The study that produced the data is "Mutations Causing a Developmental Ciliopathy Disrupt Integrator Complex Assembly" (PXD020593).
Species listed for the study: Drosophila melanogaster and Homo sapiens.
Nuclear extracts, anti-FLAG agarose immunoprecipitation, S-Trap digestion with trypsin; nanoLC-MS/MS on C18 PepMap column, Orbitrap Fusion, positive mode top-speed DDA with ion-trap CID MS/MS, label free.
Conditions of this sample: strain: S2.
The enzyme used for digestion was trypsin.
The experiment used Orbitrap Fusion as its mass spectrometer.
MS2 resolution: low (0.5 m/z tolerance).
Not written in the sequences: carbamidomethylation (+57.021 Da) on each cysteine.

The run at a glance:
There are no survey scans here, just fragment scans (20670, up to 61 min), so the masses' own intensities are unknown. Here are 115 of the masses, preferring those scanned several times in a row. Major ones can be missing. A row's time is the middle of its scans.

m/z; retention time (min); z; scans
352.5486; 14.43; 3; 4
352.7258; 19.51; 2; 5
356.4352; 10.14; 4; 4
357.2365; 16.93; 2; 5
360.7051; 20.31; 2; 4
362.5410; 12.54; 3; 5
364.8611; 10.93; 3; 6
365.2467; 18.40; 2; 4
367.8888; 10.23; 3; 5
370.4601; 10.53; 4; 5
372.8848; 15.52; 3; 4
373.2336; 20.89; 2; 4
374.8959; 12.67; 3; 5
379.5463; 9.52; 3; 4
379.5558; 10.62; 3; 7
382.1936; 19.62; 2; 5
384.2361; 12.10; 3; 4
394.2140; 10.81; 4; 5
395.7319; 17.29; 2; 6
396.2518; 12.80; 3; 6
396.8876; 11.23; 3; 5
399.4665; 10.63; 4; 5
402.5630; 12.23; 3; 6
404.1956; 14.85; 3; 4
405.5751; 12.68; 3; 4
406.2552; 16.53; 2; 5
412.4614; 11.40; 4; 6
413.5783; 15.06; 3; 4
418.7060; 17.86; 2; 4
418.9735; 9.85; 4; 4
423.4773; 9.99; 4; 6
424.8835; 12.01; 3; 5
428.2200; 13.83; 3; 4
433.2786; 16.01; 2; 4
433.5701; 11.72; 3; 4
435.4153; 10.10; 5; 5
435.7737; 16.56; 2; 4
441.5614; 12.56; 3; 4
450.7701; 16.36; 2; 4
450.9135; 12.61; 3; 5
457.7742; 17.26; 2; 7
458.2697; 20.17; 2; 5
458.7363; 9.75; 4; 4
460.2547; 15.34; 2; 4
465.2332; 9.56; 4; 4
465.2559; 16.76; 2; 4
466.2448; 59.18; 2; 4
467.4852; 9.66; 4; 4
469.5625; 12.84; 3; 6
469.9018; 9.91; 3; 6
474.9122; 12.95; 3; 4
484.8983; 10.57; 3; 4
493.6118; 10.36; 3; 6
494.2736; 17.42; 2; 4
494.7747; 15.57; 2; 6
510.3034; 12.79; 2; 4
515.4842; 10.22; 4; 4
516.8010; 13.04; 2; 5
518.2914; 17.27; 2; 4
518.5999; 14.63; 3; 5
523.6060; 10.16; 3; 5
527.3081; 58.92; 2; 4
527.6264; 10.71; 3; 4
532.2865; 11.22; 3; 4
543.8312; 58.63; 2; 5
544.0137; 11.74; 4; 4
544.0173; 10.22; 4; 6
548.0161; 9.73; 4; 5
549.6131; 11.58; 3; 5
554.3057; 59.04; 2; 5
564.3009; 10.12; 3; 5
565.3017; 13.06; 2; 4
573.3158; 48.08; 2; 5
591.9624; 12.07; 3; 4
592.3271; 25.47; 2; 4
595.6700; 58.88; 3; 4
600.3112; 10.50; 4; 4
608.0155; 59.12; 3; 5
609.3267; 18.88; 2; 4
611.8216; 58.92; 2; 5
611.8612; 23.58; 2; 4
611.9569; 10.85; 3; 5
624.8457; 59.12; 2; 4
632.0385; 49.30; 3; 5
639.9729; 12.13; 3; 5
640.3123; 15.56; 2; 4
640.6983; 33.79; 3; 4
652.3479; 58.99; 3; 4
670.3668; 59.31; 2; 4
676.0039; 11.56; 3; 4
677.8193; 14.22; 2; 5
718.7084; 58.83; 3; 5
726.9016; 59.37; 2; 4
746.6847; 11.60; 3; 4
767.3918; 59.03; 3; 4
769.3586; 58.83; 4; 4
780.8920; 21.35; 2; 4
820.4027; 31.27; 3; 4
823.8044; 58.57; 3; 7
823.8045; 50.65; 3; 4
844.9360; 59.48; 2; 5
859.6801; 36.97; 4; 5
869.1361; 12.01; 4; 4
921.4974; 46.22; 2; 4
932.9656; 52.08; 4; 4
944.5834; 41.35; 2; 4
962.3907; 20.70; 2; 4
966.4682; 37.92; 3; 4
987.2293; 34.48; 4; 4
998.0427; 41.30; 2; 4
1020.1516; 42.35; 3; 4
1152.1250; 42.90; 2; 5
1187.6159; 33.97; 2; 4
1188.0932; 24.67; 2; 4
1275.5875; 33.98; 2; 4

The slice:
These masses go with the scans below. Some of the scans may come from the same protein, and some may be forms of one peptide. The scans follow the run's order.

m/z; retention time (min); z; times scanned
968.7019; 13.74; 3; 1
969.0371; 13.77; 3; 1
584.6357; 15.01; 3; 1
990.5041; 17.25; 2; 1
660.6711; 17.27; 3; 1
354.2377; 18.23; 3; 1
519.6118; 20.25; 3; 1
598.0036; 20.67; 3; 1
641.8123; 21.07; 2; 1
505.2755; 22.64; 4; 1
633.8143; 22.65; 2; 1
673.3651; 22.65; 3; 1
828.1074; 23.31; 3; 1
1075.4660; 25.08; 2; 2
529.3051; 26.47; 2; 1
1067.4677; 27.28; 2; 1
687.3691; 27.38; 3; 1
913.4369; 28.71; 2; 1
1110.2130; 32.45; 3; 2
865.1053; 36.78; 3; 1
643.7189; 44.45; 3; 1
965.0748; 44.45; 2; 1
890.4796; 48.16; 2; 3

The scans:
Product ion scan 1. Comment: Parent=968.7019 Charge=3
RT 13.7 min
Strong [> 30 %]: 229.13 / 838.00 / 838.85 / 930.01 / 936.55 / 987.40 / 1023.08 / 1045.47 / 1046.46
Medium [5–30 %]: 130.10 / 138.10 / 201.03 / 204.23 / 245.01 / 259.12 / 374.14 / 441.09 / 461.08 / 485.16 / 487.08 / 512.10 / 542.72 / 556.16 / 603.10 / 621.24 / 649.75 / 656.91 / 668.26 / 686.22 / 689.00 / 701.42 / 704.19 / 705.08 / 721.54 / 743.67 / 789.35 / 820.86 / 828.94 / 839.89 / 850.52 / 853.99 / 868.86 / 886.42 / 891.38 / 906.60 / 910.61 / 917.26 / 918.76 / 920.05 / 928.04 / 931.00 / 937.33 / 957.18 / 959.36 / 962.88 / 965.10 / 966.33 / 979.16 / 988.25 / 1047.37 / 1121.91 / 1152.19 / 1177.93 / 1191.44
Fragment ions: 138.10 y2²⁺ +QK, 461.08 y4 +DA, 656.91 y11²⁺, 828.94 y15²⁺, 886.42 y16²⁺ +N[+0.9840], 936.55 y17²⁺ +T, 987.40 y18²⁺ +T, 1023.08 y19²⁺ +A, 1152.19 y21²⁺ +EE, 229.13 b2 +LD, 487.08 b4 +EE, 930.01 b17²⁺, 130.10 y1-NH3, 928.04 y17-H2O²⁺, 201.03 a2, 962.88 p-H2O³⁺
Shortlist:
1) LDEEDEEATTN[+0.9840]GDGDHEPEDEDDAQK | probable

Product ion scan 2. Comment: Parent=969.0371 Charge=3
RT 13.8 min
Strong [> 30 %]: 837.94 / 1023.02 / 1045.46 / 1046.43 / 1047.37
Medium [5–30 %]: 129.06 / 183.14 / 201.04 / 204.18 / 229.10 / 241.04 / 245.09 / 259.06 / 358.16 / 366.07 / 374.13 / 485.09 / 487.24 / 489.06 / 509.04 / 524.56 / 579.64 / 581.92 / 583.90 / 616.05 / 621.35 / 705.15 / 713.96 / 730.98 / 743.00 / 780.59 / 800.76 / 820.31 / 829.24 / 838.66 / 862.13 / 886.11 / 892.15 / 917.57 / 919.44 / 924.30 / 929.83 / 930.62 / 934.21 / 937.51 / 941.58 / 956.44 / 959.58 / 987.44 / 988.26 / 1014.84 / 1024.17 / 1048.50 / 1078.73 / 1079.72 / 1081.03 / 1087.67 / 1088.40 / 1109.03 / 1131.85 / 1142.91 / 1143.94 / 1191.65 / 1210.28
Fragment ions: 705.15 y6, 820.31 y7 +D, 1046.43 y9 +PE, 743.00 y13²⁺, 829.24 y15²⁺ +GD, 987.44 y18²⁺ +TTN[+0.9840], 1023.02 y19²⁺ +A, 1087.67 y20²⁺ +E, 229.10 b2 +LD, 358.16 b3 +E, 487.24 b4 +E, 929.83 b17²⁺, 129.06 y1-H2O, 201.04 a2, 1047.37 y9+i
Shortlist:
1) LDEEDEEATTN[+0.9840]GDGDHEPEDEDDAQK at M+1 | probable

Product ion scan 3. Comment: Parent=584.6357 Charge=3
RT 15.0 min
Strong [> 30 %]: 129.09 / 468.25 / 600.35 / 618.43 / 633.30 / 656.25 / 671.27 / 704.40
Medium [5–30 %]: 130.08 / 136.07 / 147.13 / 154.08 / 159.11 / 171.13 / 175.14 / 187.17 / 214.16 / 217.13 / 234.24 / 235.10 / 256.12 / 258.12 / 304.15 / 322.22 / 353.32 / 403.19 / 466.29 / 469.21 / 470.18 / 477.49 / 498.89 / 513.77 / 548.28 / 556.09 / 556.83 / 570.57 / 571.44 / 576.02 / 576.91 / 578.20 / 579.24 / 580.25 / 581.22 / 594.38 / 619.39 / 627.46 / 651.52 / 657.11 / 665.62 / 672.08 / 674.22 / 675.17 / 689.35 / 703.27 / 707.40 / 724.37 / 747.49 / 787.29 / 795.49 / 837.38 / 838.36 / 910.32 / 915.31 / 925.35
Fragment ions: 147.13 y1 +K, 468.25 y4 +PSH, 724.37 y6 +QQ, 837.38 y7 +L, 674.22 b6, 787.29 b7 +L, 915.31 b8 +Q, 129.09 y1-H2O, 656.25 b6-H2O, 469.21 y4+i, 657.11 b6-H2O+i
Shortlist:
1) KSDLDDLQLQQPSHK | confident

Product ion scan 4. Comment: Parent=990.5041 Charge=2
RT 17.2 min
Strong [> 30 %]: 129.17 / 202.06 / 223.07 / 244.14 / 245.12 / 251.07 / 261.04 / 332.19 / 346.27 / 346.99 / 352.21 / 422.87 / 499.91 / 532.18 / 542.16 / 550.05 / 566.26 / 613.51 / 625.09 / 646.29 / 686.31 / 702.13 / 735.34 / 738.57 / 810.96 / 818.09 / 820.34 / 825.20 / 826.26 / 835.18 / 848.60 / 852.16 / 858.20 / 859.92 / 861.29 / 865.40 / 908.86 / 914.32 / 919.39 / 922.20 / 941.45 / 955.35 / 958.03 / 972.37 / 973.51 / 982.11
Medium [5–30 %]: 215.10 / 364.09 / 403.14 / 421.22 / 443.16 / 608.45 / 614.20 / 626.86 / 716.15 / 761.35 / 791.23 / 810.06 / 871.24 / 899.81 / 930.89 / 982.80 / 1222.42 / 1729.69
Fragment ions: 261.04 y2 +NK, 332.19 y3 +A, 532.18 y5 +EA, 791.23 y7 +MQ, 1729.69 y17, 865.40 y17²⁺, 922.20 y18²⁺ +L, 251.07 b2 +HL, 364.09 b3 +L, 421.22 b4 +G, 914.32 b9, 223.07 a2, 403.14 y4 or b4-H2O
Shortlist:
1) HLLGSHGLVTSSMQEAANK | confident

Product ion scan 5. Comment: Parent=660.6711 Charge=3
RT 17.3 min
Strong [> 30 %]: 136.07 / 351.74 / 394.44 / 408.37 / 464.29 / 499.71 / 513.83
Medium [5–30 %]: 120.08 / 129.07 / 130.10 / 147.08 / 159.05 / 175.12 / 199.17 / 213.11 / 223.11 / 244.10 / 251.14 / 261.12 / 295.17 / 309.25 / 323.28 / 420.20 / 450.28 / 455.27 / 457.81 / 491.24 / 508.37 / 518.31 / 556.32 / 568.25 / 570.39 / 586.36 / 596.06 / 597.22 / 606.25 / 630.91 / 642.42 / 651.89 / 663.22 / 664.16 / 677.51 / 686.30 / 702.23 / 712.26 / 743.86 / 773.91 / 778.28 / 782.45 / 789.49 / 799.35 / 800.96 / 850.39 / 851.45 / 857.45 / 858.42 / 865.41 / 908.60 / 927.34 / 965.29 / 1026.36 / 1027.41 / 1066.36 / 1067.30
The same neutral mass as scan 4, at another charge and at about the same time. The peaks in common include scan 4's b2, y2 and y17²⁺.
Fragment ions: 147.08 y1 +K, 261.12 y2 +N, 965.29 y9, 1066.36 y10 +T, 865.41 y17²⁺, 251.14 b2 +HL, 323.28 b6²⁺, 702.23 b7 +G, 351.74 b7²⁺, 408.37 b8²⁺ +L, 457.81 b9²⁺ +V, 789.49 b15²⁺, 129.07 y1-H2O, 244.10 y2-NH3, 642.42 y6-H2O, 908.60 b18-H2O²⁺, 223.11 a2, 508.37 b5 or b10²⁺, 1067.30 y10+i
Shortlist:
1) HLLGSHGLVTSSMQEAANK | confident

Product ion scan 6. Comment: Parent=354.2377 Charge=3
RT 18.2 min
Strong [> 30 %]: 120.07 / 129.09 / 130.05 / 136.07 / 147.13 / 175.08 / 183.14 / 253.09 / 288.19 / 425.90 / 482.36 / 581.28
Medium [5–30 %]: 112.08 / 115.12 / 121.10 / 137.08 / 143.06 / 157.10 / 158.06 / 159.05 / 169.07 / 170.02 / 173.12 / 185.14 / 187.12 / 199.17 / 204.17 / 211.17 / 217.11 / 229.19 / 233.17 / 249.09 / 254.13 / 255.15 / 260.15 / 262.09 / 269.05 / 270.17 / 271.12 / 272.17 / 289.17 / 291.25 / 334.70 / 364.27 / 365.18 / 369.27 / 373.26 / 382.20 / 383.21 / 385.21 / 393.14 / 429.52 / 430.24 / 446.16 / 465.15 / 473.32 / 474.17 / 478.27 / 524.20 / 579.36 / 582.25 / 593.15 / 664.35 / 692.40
Fragment ions: 175.08 y1 +R, 272.17 y2 +P, 385.21 y3 +L, 581.28 y5 +PV, 291.25 y5²⁺, 369.27 y6²⁺ +R, 425.90 y7²⁺ +L, 482.36 y8²⁺ +I, 211.17 b2 +PI, 157.10 y1-H2O, 183.14 a2, 582.25 y5+i
Shortlist:
1) PILRPVLPR | probable

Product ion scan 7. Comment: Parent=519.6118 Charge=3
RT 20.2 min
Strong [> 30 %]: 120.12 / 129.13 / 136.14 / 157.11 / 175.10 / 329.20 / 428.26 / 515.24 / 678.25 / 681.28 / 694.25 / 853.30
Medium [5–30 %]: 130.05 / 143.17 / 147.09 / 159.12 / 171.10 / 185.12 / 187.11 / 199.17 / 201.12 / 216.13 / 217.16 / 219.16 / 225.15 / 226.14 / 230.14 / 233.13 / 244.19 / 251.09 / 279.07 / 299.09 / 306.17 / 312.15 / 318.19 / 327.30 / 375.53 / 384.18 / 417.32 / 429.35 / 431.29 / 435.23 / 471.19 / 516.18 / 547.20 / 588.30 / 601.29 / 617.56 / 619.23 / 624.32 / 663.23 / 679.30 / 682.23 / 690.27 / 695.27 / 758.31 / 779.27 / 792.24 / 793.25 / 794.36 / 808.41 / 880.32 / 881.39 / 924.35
Fragment ions: 175.10 y1 +R, 329.20 y3 +PG, 428.26 y4 +V, 515.24 y5 +S, 678.25 y6 +Y, 779.27 y7 +T, 384.18 b3 +FVH, 471.19 b4 +S, 681.28 b6 +PL, 157.11 y1-H2O, 312.15 y3-NH3, 219.16 a2, 663.23 b12²⁺ or b6-H2O, 120.12 F immonium, 136.14 Y immonium, 516.18 y5+i, 679.30 y6+i, 682.23 b6+i
Shortlist:
1) FVHSPLPTYSVPGR | confident

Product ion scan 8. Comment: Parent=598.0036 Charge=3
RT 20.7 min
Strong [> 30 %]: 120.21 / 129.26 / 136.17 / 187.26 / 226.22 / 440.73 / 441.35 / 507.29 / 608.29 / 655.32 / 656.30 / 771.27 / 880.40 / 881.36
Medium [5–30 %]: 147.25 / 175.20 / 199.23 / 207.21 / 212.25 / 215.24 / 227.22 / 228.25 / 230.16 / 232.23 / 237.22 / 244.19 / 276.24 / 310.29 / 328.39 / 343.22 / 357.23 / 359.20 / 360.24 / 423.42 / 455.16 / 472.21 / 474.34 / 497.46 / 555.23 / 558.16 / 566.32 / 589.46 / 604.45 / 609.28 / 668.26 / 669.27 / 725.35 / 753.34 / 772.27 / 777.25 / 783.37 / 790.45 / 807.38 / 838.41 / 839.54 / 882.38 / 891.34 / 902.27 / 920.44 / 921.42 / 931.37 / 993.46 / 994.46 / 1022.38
Fragment ions: 175.20 y1 +R, 244.19 y4²⁺ +SKP, 558.16 y5 +A, 655.32 y6 +P, 328.39 y6²⁺, 783.37 y7 +Q, 880.40 y8 +P, 440.73 y8²⁺, 993.46 y9 +I, 497.46 y9²⁺, 604.45 y11²⁺ +TI, 725.35 y13²⁺ +EI, 228.25 b2 +IN, 343.22 b3 +D, 472.21 b4 +E, 455.16 b4-NH3, 668.26 b6-H2O, 656.30 y6+i, 881.36 y8+i, 994.46 y9+i
Shortlist:
1) INDEITIIPQPASKPR | confident

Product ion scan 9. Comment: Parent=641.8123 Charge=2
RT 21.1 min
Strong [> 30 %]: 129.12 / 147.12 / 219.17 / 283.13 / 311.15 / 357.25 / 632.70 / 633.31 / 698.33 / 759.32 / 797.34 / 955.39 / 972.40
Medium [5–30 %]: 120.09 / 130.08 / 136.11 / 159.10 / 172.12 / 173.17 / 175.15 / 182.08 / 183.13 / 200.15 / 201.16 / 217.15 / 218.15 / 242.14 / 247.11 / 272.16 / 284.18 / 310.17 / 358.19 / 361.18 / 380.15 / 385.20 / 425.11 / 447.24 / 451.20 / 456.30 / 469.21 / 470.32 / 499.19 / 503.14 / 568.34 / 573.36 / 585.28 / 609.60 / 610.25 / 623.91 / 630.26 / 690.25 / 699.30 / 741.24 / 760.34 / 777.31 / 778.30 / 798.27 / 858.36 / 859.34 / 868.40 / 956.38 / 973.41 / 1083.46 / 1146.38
Fragment ions: 147.12 y1 +K, 357.25 y3 +PI, 470.32 y4 +I, 630.26 y5 +C, 759.32 y6 +E, 380.15 y6²⁺, 858.36 y7 +V, 972.40 y8 +N, 568.34 y9²⁺ +Y, 311.15 b2 +M[+15.9949]Y, 425.11 b3 +N, 129.12 y1-H2O, 242.14 y2-H2O, 120.09 a1, 283.13 a2, 632.70 p-H2O²⁺, 136.11 Y immonium, 358.19 y3+i, 760.34 y6+i, 859.34 y7+i, 973.41 y8+i
Shortlist:
1) M[+15.9949]YNVECIPIK | confident

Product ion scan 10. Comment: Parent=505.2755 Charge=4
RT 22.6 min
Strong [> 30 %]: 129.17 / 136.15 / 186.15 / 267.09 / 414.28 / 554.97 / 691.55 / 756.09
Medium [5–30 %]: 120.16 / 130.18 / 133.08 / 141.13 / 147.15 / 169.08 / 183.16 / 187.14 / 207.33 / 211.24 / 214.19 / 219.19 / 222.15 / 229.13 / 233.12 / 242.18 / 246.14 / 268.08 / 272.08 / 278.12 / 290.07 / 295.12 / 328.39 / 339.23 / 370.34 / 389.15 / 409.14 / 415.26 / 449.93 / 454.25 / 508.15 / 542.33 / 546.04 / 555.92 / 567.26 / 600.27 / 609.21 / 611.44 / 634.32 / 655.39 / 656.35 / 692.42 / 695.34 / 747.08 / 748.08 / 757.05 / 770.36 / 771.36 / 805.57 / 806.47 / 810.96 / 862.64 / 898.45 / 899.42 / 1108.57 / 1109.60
Fragment ions: 147.15 y1 +K, 414.28 y4 +PGL, 542.33 y5 +K, 655.39 y6 +I, 770.36 y7 +D, 898.45 y8 +K, 449.93 y8²⁺, 1108.57 y10 +PI, 554.97 y10²⁺, 611.44 y11²⁺ +I, 691.55 y12²⁺ +C, 756.09 y13²⁺ +E, 805.57 y14²⁺ +V, 862.64 y15²⁺ +N, 295.12 b2 +MY, 409.14 b3 +N, 508.15 b4 +V, 267.09 a2, 609.21 a5, 136.15 Y immonium, 415.26 y4+i, 771.36 y7+i, 899.42 y8+i, 1109.60 y10+i
Shortlist:
1) MYNVECIPIKDIKPGLK | confident

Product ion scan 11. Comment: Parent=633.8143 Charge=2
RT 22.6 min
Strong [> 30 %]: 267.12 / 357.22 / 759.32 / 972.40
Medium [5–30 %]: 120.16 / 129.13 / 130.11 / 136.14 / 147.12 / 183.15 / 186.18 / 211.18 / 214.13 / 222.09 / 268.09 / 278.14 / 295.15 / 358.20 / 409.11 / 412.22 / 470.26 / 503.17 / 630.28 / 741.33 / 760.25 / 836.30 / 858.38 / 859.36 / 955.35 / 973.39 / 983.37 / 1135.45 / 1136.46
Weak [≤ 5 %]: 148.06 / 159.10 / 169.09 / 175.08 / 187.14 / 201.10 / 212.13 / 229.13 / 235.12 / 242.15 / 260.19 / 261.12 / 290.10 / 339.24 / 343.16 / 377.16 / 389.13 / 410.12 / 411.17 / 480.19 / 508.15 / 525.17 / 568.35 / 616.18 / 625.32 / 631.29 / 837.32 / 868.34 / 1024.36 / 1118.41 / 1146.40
Relative to scan 9, the neutral mass is about 16.00 Da lighter. Shared peaks include that scan's y1, y3, y4, y5, y6, y7, y8 and y9²⁺. Shifted by that mass: that scan's b2 to 295.15, b3 to 409.11.
Fragment ions: 147.12 y1 +K, 260.19 y2 +I, 357.22 y3 +P, 470.26 y4 +I, 630.28 y5 +C, 759.32 y6 +E, 858.38 y7 +V, 972.40 y8 +N, 1135.45 y9 +Y, 568.35 y9²⁺, 295.15 b2 +MY, 409.11 b3 +N, 508.15 b4 +V, 129.13 y1-H2O, 242.15 y2-H2O, 339.24 y3-H2O, 741.33 y6-H2O, 955.35 y8-NH3, 1118.41 y9-NH3, 267.12 a2, 480.19 a4, 136.14 Y immonium, 358.20 y3+i, 410.12 b3+i, 631.29 y5+i, 760.25 y6+i, 859.36 y7+i, 973.39 y8+i, 1136.46 y9+i
Shortlist:
1) MYNVECIPIK | confident

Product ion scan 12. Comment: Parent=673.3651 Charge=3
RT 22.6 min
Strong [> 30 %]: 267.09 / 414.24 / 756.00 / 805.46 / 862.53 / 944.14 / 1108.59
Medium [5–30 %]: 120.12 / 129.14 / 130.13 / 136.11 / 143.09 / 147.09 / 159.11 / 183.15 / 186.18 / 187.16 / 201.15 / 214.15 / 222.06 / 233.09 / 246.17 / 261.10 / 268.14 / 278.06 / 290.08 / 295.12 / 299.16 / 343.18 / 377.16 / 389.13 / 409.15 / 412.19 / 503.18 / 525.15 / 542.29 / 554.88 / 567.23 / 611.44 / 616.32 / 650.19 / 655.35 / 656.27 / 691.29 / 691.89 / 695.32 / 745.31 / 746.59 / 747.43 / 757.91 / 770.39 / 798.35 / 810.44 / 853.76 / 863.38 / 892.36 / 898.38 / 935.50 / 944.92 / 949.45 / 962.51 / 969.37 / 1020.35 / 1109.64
The same neutral mass as scan 10, in a different charge state and at about the same time. The peaks in common include that scan's y7, y10, y10²⁺, y11²⁺, y12²⁺, y13²⁺, y14²⁺ and y15²⁺.
Fragment ions: 147.09 y1 +K, 159.11 y3²⁺ +GL, 414.24 y4 +P, 542.29 y5 +K, 655.35 y6 +I, 770.39 y7 +D, 1108.59 y10 +PIK, 554.88 y10²⁺, 611.44 y11²⁺ +I, 691.29 y12²⁺ +C, 756.00 y13²⁺ +E, 805.46 y14²⁺ +V, 862.53 y15²⁺ +N, 944.14 y16²⁺ +Y, 295.12 b2 +MY, 409.15 b3 +N, 299.16 y3-H2O, 892.36 b7-H2O, 267.09 a2, 136.11 Y immonium, 1109.64 y10+i
Shortlist:
1) MYNVECIPIKDIKPGLK | confident

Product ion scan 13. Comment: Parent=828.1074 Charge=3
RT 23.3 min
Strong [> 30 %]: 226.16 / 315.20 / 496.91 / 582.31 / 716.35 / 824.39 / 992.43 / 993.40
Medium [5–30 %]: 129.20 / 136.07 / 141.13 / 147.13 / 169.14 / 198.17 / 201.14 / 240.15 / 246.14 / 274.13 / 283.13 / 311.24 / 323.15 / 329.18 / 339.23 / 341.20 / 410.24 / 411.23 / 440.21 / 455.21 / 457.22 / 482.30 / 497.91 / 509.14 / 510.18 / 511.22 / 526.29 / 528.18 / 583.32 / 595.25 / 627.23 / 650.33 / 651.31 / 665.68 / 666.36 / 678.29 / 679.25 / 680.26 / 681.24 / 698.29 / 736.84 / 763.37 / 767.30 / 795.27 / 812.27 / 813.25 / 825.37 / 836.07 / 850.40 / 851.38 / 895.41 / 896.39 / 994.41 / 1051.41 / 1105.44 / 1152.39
Fragment ions: 147.13 y1 +K, 315.20 y3 +PA, 582.31 y6 +PGL, 767.30 y9 +GGA, 824.39 y10 +G, 895.41 y11 +A, 992.43 y12 +P, 496.91 y12²⁺, 1105.44 y13 +L, 666.36 y16²⁺ +PAG, 716.35 y17²⁺ +T, 836.07 y20²⁺ +PAA, 329.18 b3 +AEQ, 457.22 b4 +Q, 528.18 b5 +A, 627.23 b6 +V, 698.29 b7 +A, 812.27 b8 +N, 1051.41 b11 +PAA, 1152.39 b12 +T, 410.24 y4-H2O, 411.23 y4-NH3, 510.18 b5-H2O, 511.22 b5-NH3, 795.27 b8-NH3, 736.84 b16-H2O²⁺, 583.32 y6+i, 813.25 b8+i, 825.37 y10+i, 896.39 y11+i, 993.40 y12+i
Shortlist:
1) AEQQAVANPAATPAGLPAGGGAPGLPAK | confident

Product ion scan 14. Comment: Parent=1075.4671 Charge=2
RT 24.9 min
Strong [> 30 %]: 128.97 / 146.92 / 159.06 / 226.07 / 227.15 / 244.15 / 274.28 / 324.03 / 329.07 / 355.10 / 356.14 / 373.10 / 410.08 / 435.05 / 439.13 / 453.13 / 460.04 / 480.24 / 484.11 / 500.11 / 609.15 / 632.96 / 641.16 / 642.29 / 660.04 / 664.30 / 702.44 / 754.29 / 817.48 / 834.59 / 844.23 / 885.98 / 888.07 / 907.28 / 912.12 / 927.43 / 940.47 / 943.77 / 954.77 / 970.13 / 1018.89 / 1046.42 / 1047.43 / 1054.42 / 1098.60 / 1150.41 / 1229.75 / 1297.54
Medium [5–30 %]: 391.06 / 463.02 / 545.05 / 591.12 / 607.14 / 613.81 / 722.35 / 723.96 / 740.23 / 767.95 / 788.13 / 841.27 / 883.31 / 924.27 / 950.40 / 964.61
Fragment ions: 146.92 y1 +K, 244.15 y2 +P, 373.10 y3 +E, 460.04 y4 +S, 607.14 y5 +M[+15.9949], 907.28 y8 +SVN, 1150.41 y10 +NE, 1297.54 y11 +F, 844.23 y14²⁺ +CMV, 1018.89 y17²⁺ +GEY, 463.02 b4, 754.29 b6 +CM, 128.97 y1-H2O, 226.07 y2-H2O
Shortlist:
1) IGEYCMVFNESVNM[+15.9949]SEPK | confident

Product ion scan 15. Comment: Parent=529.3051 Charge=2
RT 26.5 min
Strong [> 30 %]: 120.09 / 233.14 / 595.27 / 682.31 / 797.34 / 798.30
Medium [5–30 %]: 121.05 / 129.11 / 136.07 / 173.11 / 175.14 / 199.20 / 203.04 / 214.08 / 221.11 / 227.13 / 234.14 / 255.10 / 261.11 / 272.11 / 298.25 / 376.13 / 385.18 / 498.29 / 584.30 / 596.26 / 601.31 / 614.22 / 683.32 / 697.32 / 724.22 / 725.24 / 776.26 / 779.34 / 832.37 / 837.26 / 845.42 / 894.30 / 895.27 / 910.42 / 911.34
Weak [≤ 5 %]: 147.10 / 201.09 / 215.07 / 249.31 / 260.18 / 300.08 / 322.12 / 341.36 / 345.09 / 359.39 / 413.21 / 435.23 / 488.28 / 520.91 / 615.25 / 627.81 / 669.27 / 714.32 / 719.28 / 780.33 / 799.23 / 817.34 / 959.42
Fragment ions: 175.14 y1 +R, 272.11 y2 +P, 385.18 y3 +L, 498.29 y4 +L, 595.27 y5 +P, 298.25 y5²⁺, 682.31 y6 +S, 797.34 y7 +D, 910.42 y8 +L, 261.11 b2 +FL, 376.13 b3 +D, 255.10 y2-NH3, 779.34 y7-H2O, 233.14 a2, 596.26 y5+i, 683.32 y6+i, 798.30 y7+i, 911.34 y8+i
Shortlist:
1) FLDSPLLPR | confident

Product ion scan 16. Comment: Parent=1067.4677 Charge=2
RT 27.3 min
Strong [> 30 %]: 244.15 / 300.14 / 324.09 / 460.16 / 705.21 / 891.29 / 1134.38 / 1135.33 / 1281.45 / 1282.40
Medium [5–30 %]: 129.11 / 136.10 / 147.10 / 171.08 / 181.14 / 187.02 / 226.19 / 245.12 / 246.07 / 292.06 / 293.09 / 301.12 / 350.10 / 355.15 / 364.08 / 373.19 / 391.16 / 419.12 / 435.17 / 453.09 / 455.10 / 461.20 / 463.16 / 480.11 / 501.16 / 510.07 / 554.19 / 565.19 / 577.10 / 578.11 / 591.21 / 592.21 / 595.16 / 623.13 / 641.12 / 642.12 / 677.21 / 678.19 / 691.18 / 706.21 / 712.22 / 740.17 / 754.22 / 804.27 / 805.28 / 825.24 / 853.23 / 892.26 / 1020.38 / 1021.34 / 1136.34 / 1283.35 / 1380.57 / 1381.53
Relative to scan 14, this peptide measures about 16.00 Da lighter. Recurring here: that scan's b4, b6, y1, y2, y3 and y4. Moved by the same mass: scan 14's y5 to 591.21, y8 to 891.29, y10 to 1134.38, y11 to 1281.45.
Fragment ions: 147.10 y1 +K, 244.15 y2 +P, 373.19 y3 +E, 460.16 y4 +S, 591.21 y5 +M, 705.21 y6 +N, 804.27 y7 +V, 891.29 y8 +S, 1020.38 y9 +E, 1134.38 y10 +N, 1281.45 y11 +F, 1380.57 y12 +V, 171.08 b2 +IG, 300.14 b3 +E, 463.16 b4 +Y, 623.13 b5 +C, 754.22 b6 +M, 853.23 b7 +V, 129.11 y1-H2O, 355.15 y3-H2O, 435.17 a4, 595.16 a5, 825.24 a7, 136.10 Y immonium, 461.20 y4+i, 592.21 y5+i, 706.21 y6+i, 805.28 y7+i, 892.26 y8+i, 1021.34 y9+i, 1135.33 y10+i, 1282.40 y11+i, 1381.53 y12+i
Shortlist:
1) IGEYCMVFNESVNMSEPK | confident

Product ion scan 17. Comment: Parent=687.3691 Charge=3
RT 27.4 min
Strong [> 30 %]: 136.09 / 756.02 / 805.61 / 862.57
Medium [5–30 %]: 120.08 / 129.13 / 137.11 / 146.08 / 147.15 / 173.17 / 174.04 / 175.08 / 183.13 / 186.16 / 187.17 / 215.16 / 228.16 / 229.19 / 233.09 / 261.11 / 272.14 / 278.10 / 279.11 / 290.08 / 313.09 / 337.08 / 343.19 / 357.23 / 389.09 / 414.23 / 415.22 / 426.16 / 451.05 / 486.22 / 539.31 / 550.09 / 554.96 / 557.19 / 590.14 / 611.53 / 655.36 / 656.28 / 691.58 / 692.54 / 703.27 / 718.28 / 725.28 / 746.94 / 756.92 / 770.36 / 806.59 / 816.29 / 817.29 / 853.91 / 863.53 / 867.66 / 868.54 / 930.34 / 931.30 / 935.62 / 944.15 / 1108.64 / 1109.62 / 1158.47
Relative to scan 12, the neutral mass is about 42.01 Da heavier. Recurring here: scan 12's y10, y10²⁺, y11²⁺, y12²⁺, y13²⁺, y14²⁺, y15²⁺ and y16²⁺. Moved by the same mass: scan 12's b2 to 337.08, b3 to 451.05.
Fragment ions: 414.23 y4, 655.36 y6 +IK, 770.36 y7 +D, 1108.64 y10 +PIK, 554.96 y10²⁺, 611.53 y11²⁺ +I, 691.58 y12²⁺ +C, 756.02 y13²⁺ +E, 805.61 y14²⁺ +V, 862.57 y15²⁺ +N, 944.15 y16²⁺ +Y, 174.04 b1 +[+42.0106]-M, 337.08 b2 +Y, 451.05 b3 +N, 550.09 b4 +V, 703.27 b11²⁺, 129.13 y1-H2O, 746.94 y13-H2O²⁺, 146.08 a1, 136.09 Y immonium, 415.22 y4+i, 1109.62 y10+i
Shortlist:
1) [+42.0106]-MYNVECIPIKDIKPGLK | confident

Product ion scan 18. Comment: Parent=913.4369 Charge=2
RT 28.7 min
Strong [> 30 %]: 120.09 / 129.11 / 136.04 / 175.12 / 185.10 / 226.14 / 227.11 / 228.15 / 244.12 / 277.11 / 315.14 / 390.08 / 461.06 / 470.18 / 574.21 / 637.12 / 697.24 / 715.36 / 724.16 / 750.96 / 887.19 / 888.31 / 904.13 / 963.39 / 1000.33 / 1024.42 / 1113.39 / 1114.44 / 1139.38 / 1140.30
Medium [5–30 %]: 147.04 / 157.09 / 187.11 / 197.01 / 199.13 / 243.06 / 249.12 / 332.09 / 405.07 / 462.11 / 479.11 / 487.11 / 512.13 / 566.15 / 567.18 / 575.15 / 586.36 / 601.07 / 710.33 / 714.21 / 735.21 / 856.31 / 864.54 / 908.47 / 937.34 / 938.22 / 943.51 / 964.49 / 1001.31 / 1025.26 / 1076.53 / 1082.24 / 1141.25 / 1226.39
Fragment ions: 175.12 y1 +R, 405.07 y3 +TE, 637.12 y5 +MT, 937.34 y8 +GNE, 1024.42 y9 +S, 1139.38 y10 +D, 185.10 b2 +AI, 332.09 b3 +F, 461.06 b4 +E, 574.21 b5 +L, 157.09 a2 or y1-H2O, 904.13 p-H2O²⁺, 120.09 F immonium, 462.11 b4+i, 1025.26 y9+i, 1140.30 y10+i
Shortlist:
1) AIFELIDSGNEMTTER | confident

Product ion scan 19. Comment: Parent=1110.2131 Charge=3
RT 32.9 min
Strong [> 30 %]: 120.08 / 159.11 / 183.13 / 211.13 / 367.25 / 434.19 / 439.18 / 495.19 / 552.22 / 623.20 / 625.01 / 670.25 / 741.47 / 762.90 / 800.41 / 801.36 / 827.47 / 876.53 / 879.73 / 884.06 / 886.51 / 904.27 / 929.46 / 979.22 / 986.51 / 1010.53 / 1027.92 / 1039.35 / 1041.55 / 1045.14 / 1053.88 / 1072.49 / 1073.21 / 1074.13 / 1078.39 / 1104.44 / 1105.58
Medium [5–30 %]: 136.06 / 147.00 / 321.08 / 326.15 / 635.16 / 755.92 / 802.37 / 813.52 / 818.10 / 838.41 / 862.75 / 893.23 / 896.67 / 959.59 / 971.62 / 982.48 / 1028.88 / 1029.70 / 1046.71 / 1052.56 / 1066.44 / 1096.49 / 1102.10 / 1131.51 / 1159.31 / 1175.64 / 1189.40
Fragment ions: 147.00 y1 +K, 321.08 y3 +SS, 434.19 y4 +I, 800.41 y8, 929.46 y9 +E, 904.27 y17²⁺, 1189.40 y22²⁺, 1072.49 y31³⁺, 211.13 b2 +IP, 439.18 b4 +PM, 552.22 b5 +I, 884.06 b17²⁺, 183.13 a2, 1104.44 p-H2O³⁺, 136.06 Y immonium, 801.36 y8+i
Shortlist:
1) IPPMILAGTGAEHYADEVGCSMVEPGVLISSK | probable

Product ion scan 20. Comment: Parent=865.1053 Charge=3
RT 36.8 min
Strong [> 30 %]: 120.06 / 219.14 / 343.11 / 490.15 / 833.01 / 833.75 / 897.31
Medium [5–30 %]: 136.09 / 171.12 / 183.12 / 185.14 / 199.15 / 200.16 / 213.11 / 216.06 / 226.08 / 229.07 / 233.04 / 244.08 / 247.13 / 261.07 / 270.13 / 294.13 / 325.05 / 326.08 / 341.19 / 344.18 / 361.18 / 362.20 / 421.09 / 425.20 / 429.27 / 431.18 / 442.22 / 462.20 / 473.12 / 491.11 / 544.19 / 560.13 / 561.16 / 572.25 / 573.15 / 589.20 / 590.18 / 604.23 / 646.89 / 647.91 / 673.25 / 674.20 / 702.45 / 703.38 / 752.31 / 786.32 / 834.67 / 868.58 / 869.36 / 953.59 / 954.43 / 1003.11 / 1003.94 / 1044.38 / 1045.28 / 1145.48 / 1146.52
Fragment ions: 294.13 y2 +FK, 431.18 y3 +H, 216.06 y3²⁺, 560.13 y4 +E, 673.25 y5 +L, 786.32 y6 +L, 1044.38 y8 +EE, 1145.48 y9 +T, 833.01 y13²⁺, 868.58 y14²⁺ +A, 897.31 y15²⁺ +G, 953.59 y16²⁺ +I, 1003.11 y17²⁺ +V, 247.13 b2 +FV, 361.18 b3 +N, 490.15 b4 +E, 589.20 b5 +V, 229.07 b2-H2O, 343.11 b3-H2O, 473.12 b4-NH3, 572.25 b5-NH3, 219.14 a2, 462.20 a4, 120.06 F immonium, 136.09 Y immonium, 491.11 b4+i, 1146.52 y9+i
Shortlist:
1) FVNEVVIGAPYCVTEELLEHFK | confident

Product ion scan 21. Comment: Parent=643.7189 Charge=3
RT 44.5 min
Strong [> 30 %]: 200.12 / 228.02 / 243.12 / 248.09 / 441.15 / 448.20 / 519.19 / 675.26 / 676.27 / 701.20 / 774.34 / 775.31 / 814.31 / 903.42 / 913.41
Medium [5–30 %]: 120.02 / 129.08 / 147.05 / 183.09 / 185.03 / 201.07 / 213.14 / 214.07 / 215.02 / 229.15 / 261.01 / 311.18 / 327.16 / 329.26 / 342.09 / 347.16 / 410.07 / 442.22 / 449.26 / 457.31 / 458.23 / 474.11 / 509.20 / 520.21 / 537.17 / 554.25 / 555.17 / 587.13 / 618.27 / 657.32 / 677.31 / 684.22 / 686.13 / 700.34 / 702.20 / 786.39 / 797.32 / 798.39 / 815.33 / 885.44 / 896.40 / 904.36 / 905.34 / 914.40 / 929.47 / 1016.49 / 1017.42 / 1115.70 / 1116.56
Fragment ions: 147.05 y1 +K, 248.09 y2 +T, 347.16 y3 +V, 448.20 y4 +T, 519.19 y5 +A, 618.27 y6 +V, 675.26 y7 +G, 774.34 y8 +V, 903.42 y9 +E, 1016.49 y10 +L, 509.20 y10²⁺, 1115.70 y11 +V, 228.02 b2 +NI, 342.09 b3 +N, 441.15 b4 +V, 554.25 b5 +I, 701.20 b6 +F, 814.31 b7 +I, 913.41 b8 +V, 657.32 y7-H2O, 537.17 b5-NH3, 684.22 b6-NH3, 797.32 b7-NH3, 896.40 b8-NH3, 200.12 a2, 786.39 a7, 885.44 a8 or y9-H2O, 120.02 F immonium, 442.22 b4+i, 449.26 y4+i, 520.21 y5+i, 555.17 b5+i, 676.27 y7+i, 702.20 b6+i, 775.31 y8+i, 815.33 b7+i, 904.36 y9+i, 1017.42 y10+i, 1116.56 y11+i
Shortlist:
1) NINVIFIVLEVGVATVTK | confident

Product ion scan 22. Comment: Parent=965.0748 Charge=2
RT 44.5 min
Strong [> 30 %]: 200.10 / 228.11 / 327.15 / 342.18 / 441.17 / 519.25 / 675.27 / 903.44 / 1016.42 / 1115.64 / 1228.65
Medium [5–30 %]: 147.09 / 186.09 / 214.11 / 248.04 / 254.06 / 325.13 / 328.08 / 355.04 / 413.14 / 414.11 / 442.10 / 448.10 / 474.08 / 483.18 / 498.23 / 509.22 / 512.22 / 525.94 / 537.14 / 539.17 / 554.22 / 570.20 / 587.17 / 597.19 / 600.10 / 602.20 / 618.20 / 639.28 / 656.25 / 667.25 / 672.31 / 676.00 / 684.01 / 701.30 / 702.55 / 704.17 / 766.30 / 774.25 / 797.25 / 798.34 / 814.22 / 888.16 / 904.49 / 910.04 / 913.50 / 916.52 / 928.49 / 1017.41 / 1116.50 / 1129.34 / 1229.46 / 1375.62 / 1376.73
Same neutral mass as scan 21, at another charge and at about the same time. Recurring here: that scan's y4, y5, y6, y7, y8, y9, y10 and y11.
Fragment ions: 147.09 y1 +K, 248.04 y2 +T, 448.10 y4 +TV, 519.25 y5 +A, 618.20 y6 +V, 675.27 y7 +G, 774.25 y8 +V, 903.44 y9 +E, 1016.42 y10 +L, 1115.64 y11 +V, 1228.65 y12 +I, 1375.62 y13 +F, 228.11 b2 +NI, 342.18 b3 +N, 441.17 b4 +V, 554.22 b5 +I, 701.30 b6 +F, 814.22 b7 +I, 913.50 b8 +V, 325.13 b3-NH3, 537.14 b5-NH3, 797.25 b7-NH3, 200.10 a2, 413.14 a4, 442.10 b4+i, 798.34 b7-NH3+i, 904.49 y9+i, 1017.41 y10+i, 1116.50 y11+i, 1229.46 y12+i, 1376.73 y13+i
Shortlist:
1) NINVIFIVLEVGVATVTK | confident

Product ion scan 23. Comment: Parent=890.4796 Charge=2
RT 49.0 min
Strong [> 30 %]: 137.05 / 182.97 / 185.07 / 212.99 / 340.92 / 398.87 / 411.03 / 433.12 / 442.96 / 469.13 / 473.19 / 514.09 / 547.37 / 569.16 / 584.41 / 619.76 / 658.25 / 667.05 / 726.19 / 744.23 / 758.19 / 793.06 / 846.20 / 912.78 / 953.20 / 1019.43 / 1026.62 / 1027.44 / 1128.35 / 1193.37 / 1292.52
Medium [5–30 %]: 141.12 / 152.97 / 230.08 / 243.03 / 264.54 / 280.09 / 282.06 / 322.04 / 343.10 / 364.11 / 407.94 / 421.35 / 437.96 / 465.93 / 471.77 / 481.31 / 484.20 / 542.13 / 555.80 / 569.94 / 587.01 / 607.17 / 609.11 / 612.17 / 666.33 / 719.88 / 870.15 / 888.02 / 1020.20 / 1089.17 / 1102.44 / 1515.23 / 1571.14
Fragment ions: nothing assigned
Shortlist: unknown

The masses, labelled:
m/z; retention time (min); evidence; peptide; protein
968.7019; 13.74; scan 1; LDEEDEEATTN[+0.9840]GDGDHEPEDEDDAQK; MOG interacting and ectopic P-granules protein 1 (Q3KN57)
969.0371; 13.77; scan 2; LDEEDEEATTN[+0.9840]GDGDHEPEDEDDAQK at M+1; MOG interacting and ectopic P-granules protein 1 (Q3KN57)
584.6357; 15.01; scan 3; KSDLDDLQLQQPSHK; MOG interacting and ectopic P-granules protein 1 (Q3KN57)
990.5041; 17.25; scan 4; HLLGSHGLVTSSMQEAANK; MOG interacting and ectopic P-granules protein 1 (Q3KN57)
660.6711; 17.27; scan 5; HLLGSHGLVTSSMQEAANK; MOG interacting and ectopic P-granules protein 1 (Q3KN57)
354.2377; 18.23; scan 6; PILRPVLPR; -
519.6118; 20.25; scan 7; FVHSPLPTYSVPGR; Tasp1
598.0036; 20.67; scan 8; INDEITIIPQPASKPR; MOG interacting and ectopic P-granules protein 1 (Q3KN57)
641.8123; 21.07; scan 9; M[+15.9949]YNVECIPIK; CG5181
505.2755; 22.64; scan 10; MYNVECIPIKDIKPGLK; CG5181
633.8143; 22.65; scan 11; MYNVECIPIK; CG5181
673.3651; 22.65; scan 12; MYNVECIPIKDIKPGLK; CG5181
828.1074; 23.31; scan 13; AEQQAVANPAATPAGLPAGGGAPGLPAK; CG5181
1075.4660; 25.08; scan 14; IGEYCMVFNESVNM[+15.9949]SEPK; CG5181
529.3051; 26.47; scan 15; FLDSPLLPR; Tasp1
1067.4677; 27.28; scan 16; IGEYCMVFNESVNMSEPK; CG5181
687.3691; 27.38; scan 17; [+42.0106]-MYNVECIPIKDIKPGLK; CG5181
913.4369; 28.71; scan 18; AIFELIDSGNEMTTER; Pect
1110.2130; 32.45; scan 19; IPPMILAGTGAEHYADEVGCSMVEPGVLISSK; Tasp1
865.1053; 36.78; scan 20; FVNEVVIGAPYCVTEELLEHFK; Pect
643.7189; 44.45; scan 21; NINVIFIVLEVGVATVTK; CG5181
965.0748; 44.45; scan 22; NINVIFIVLEVGVATVTK; CG5181
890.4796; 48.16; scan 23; not assigned; -

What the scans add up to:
- Scans 1, 2, 3, 4, 5 and 8: 4 peptides of MOG interacting and ectopic P-granules protein 1 (CG42245-RA, Q3KN57). These scans cover residues 131-156, 346-360, 1005-1023 and 1127-1142 of its 1152 residues.
- Scans 7, 15 and 19: 3 peptides of LD05057p (Tasp1, Q9VUX9). These scans cover residues 118-149, 286-294 and 339-352 of its 365 residues.
- Scans 9, 10, 11, 12, 13, 14, 16, 17, 21 and 22: 5 peptides of SOSS complex subunit B homolog (CG5181, Q9VM17). These scans cover residues 1-35, 97-114 and 116-143 of its 204 residues.
- Scans 18 and 20: 2 peptides of ethanolamine-phosphate cytidylyltransferase (Pect, Q9VK25). These scans cover residues 289-310 and 338-353 of its 393 residues.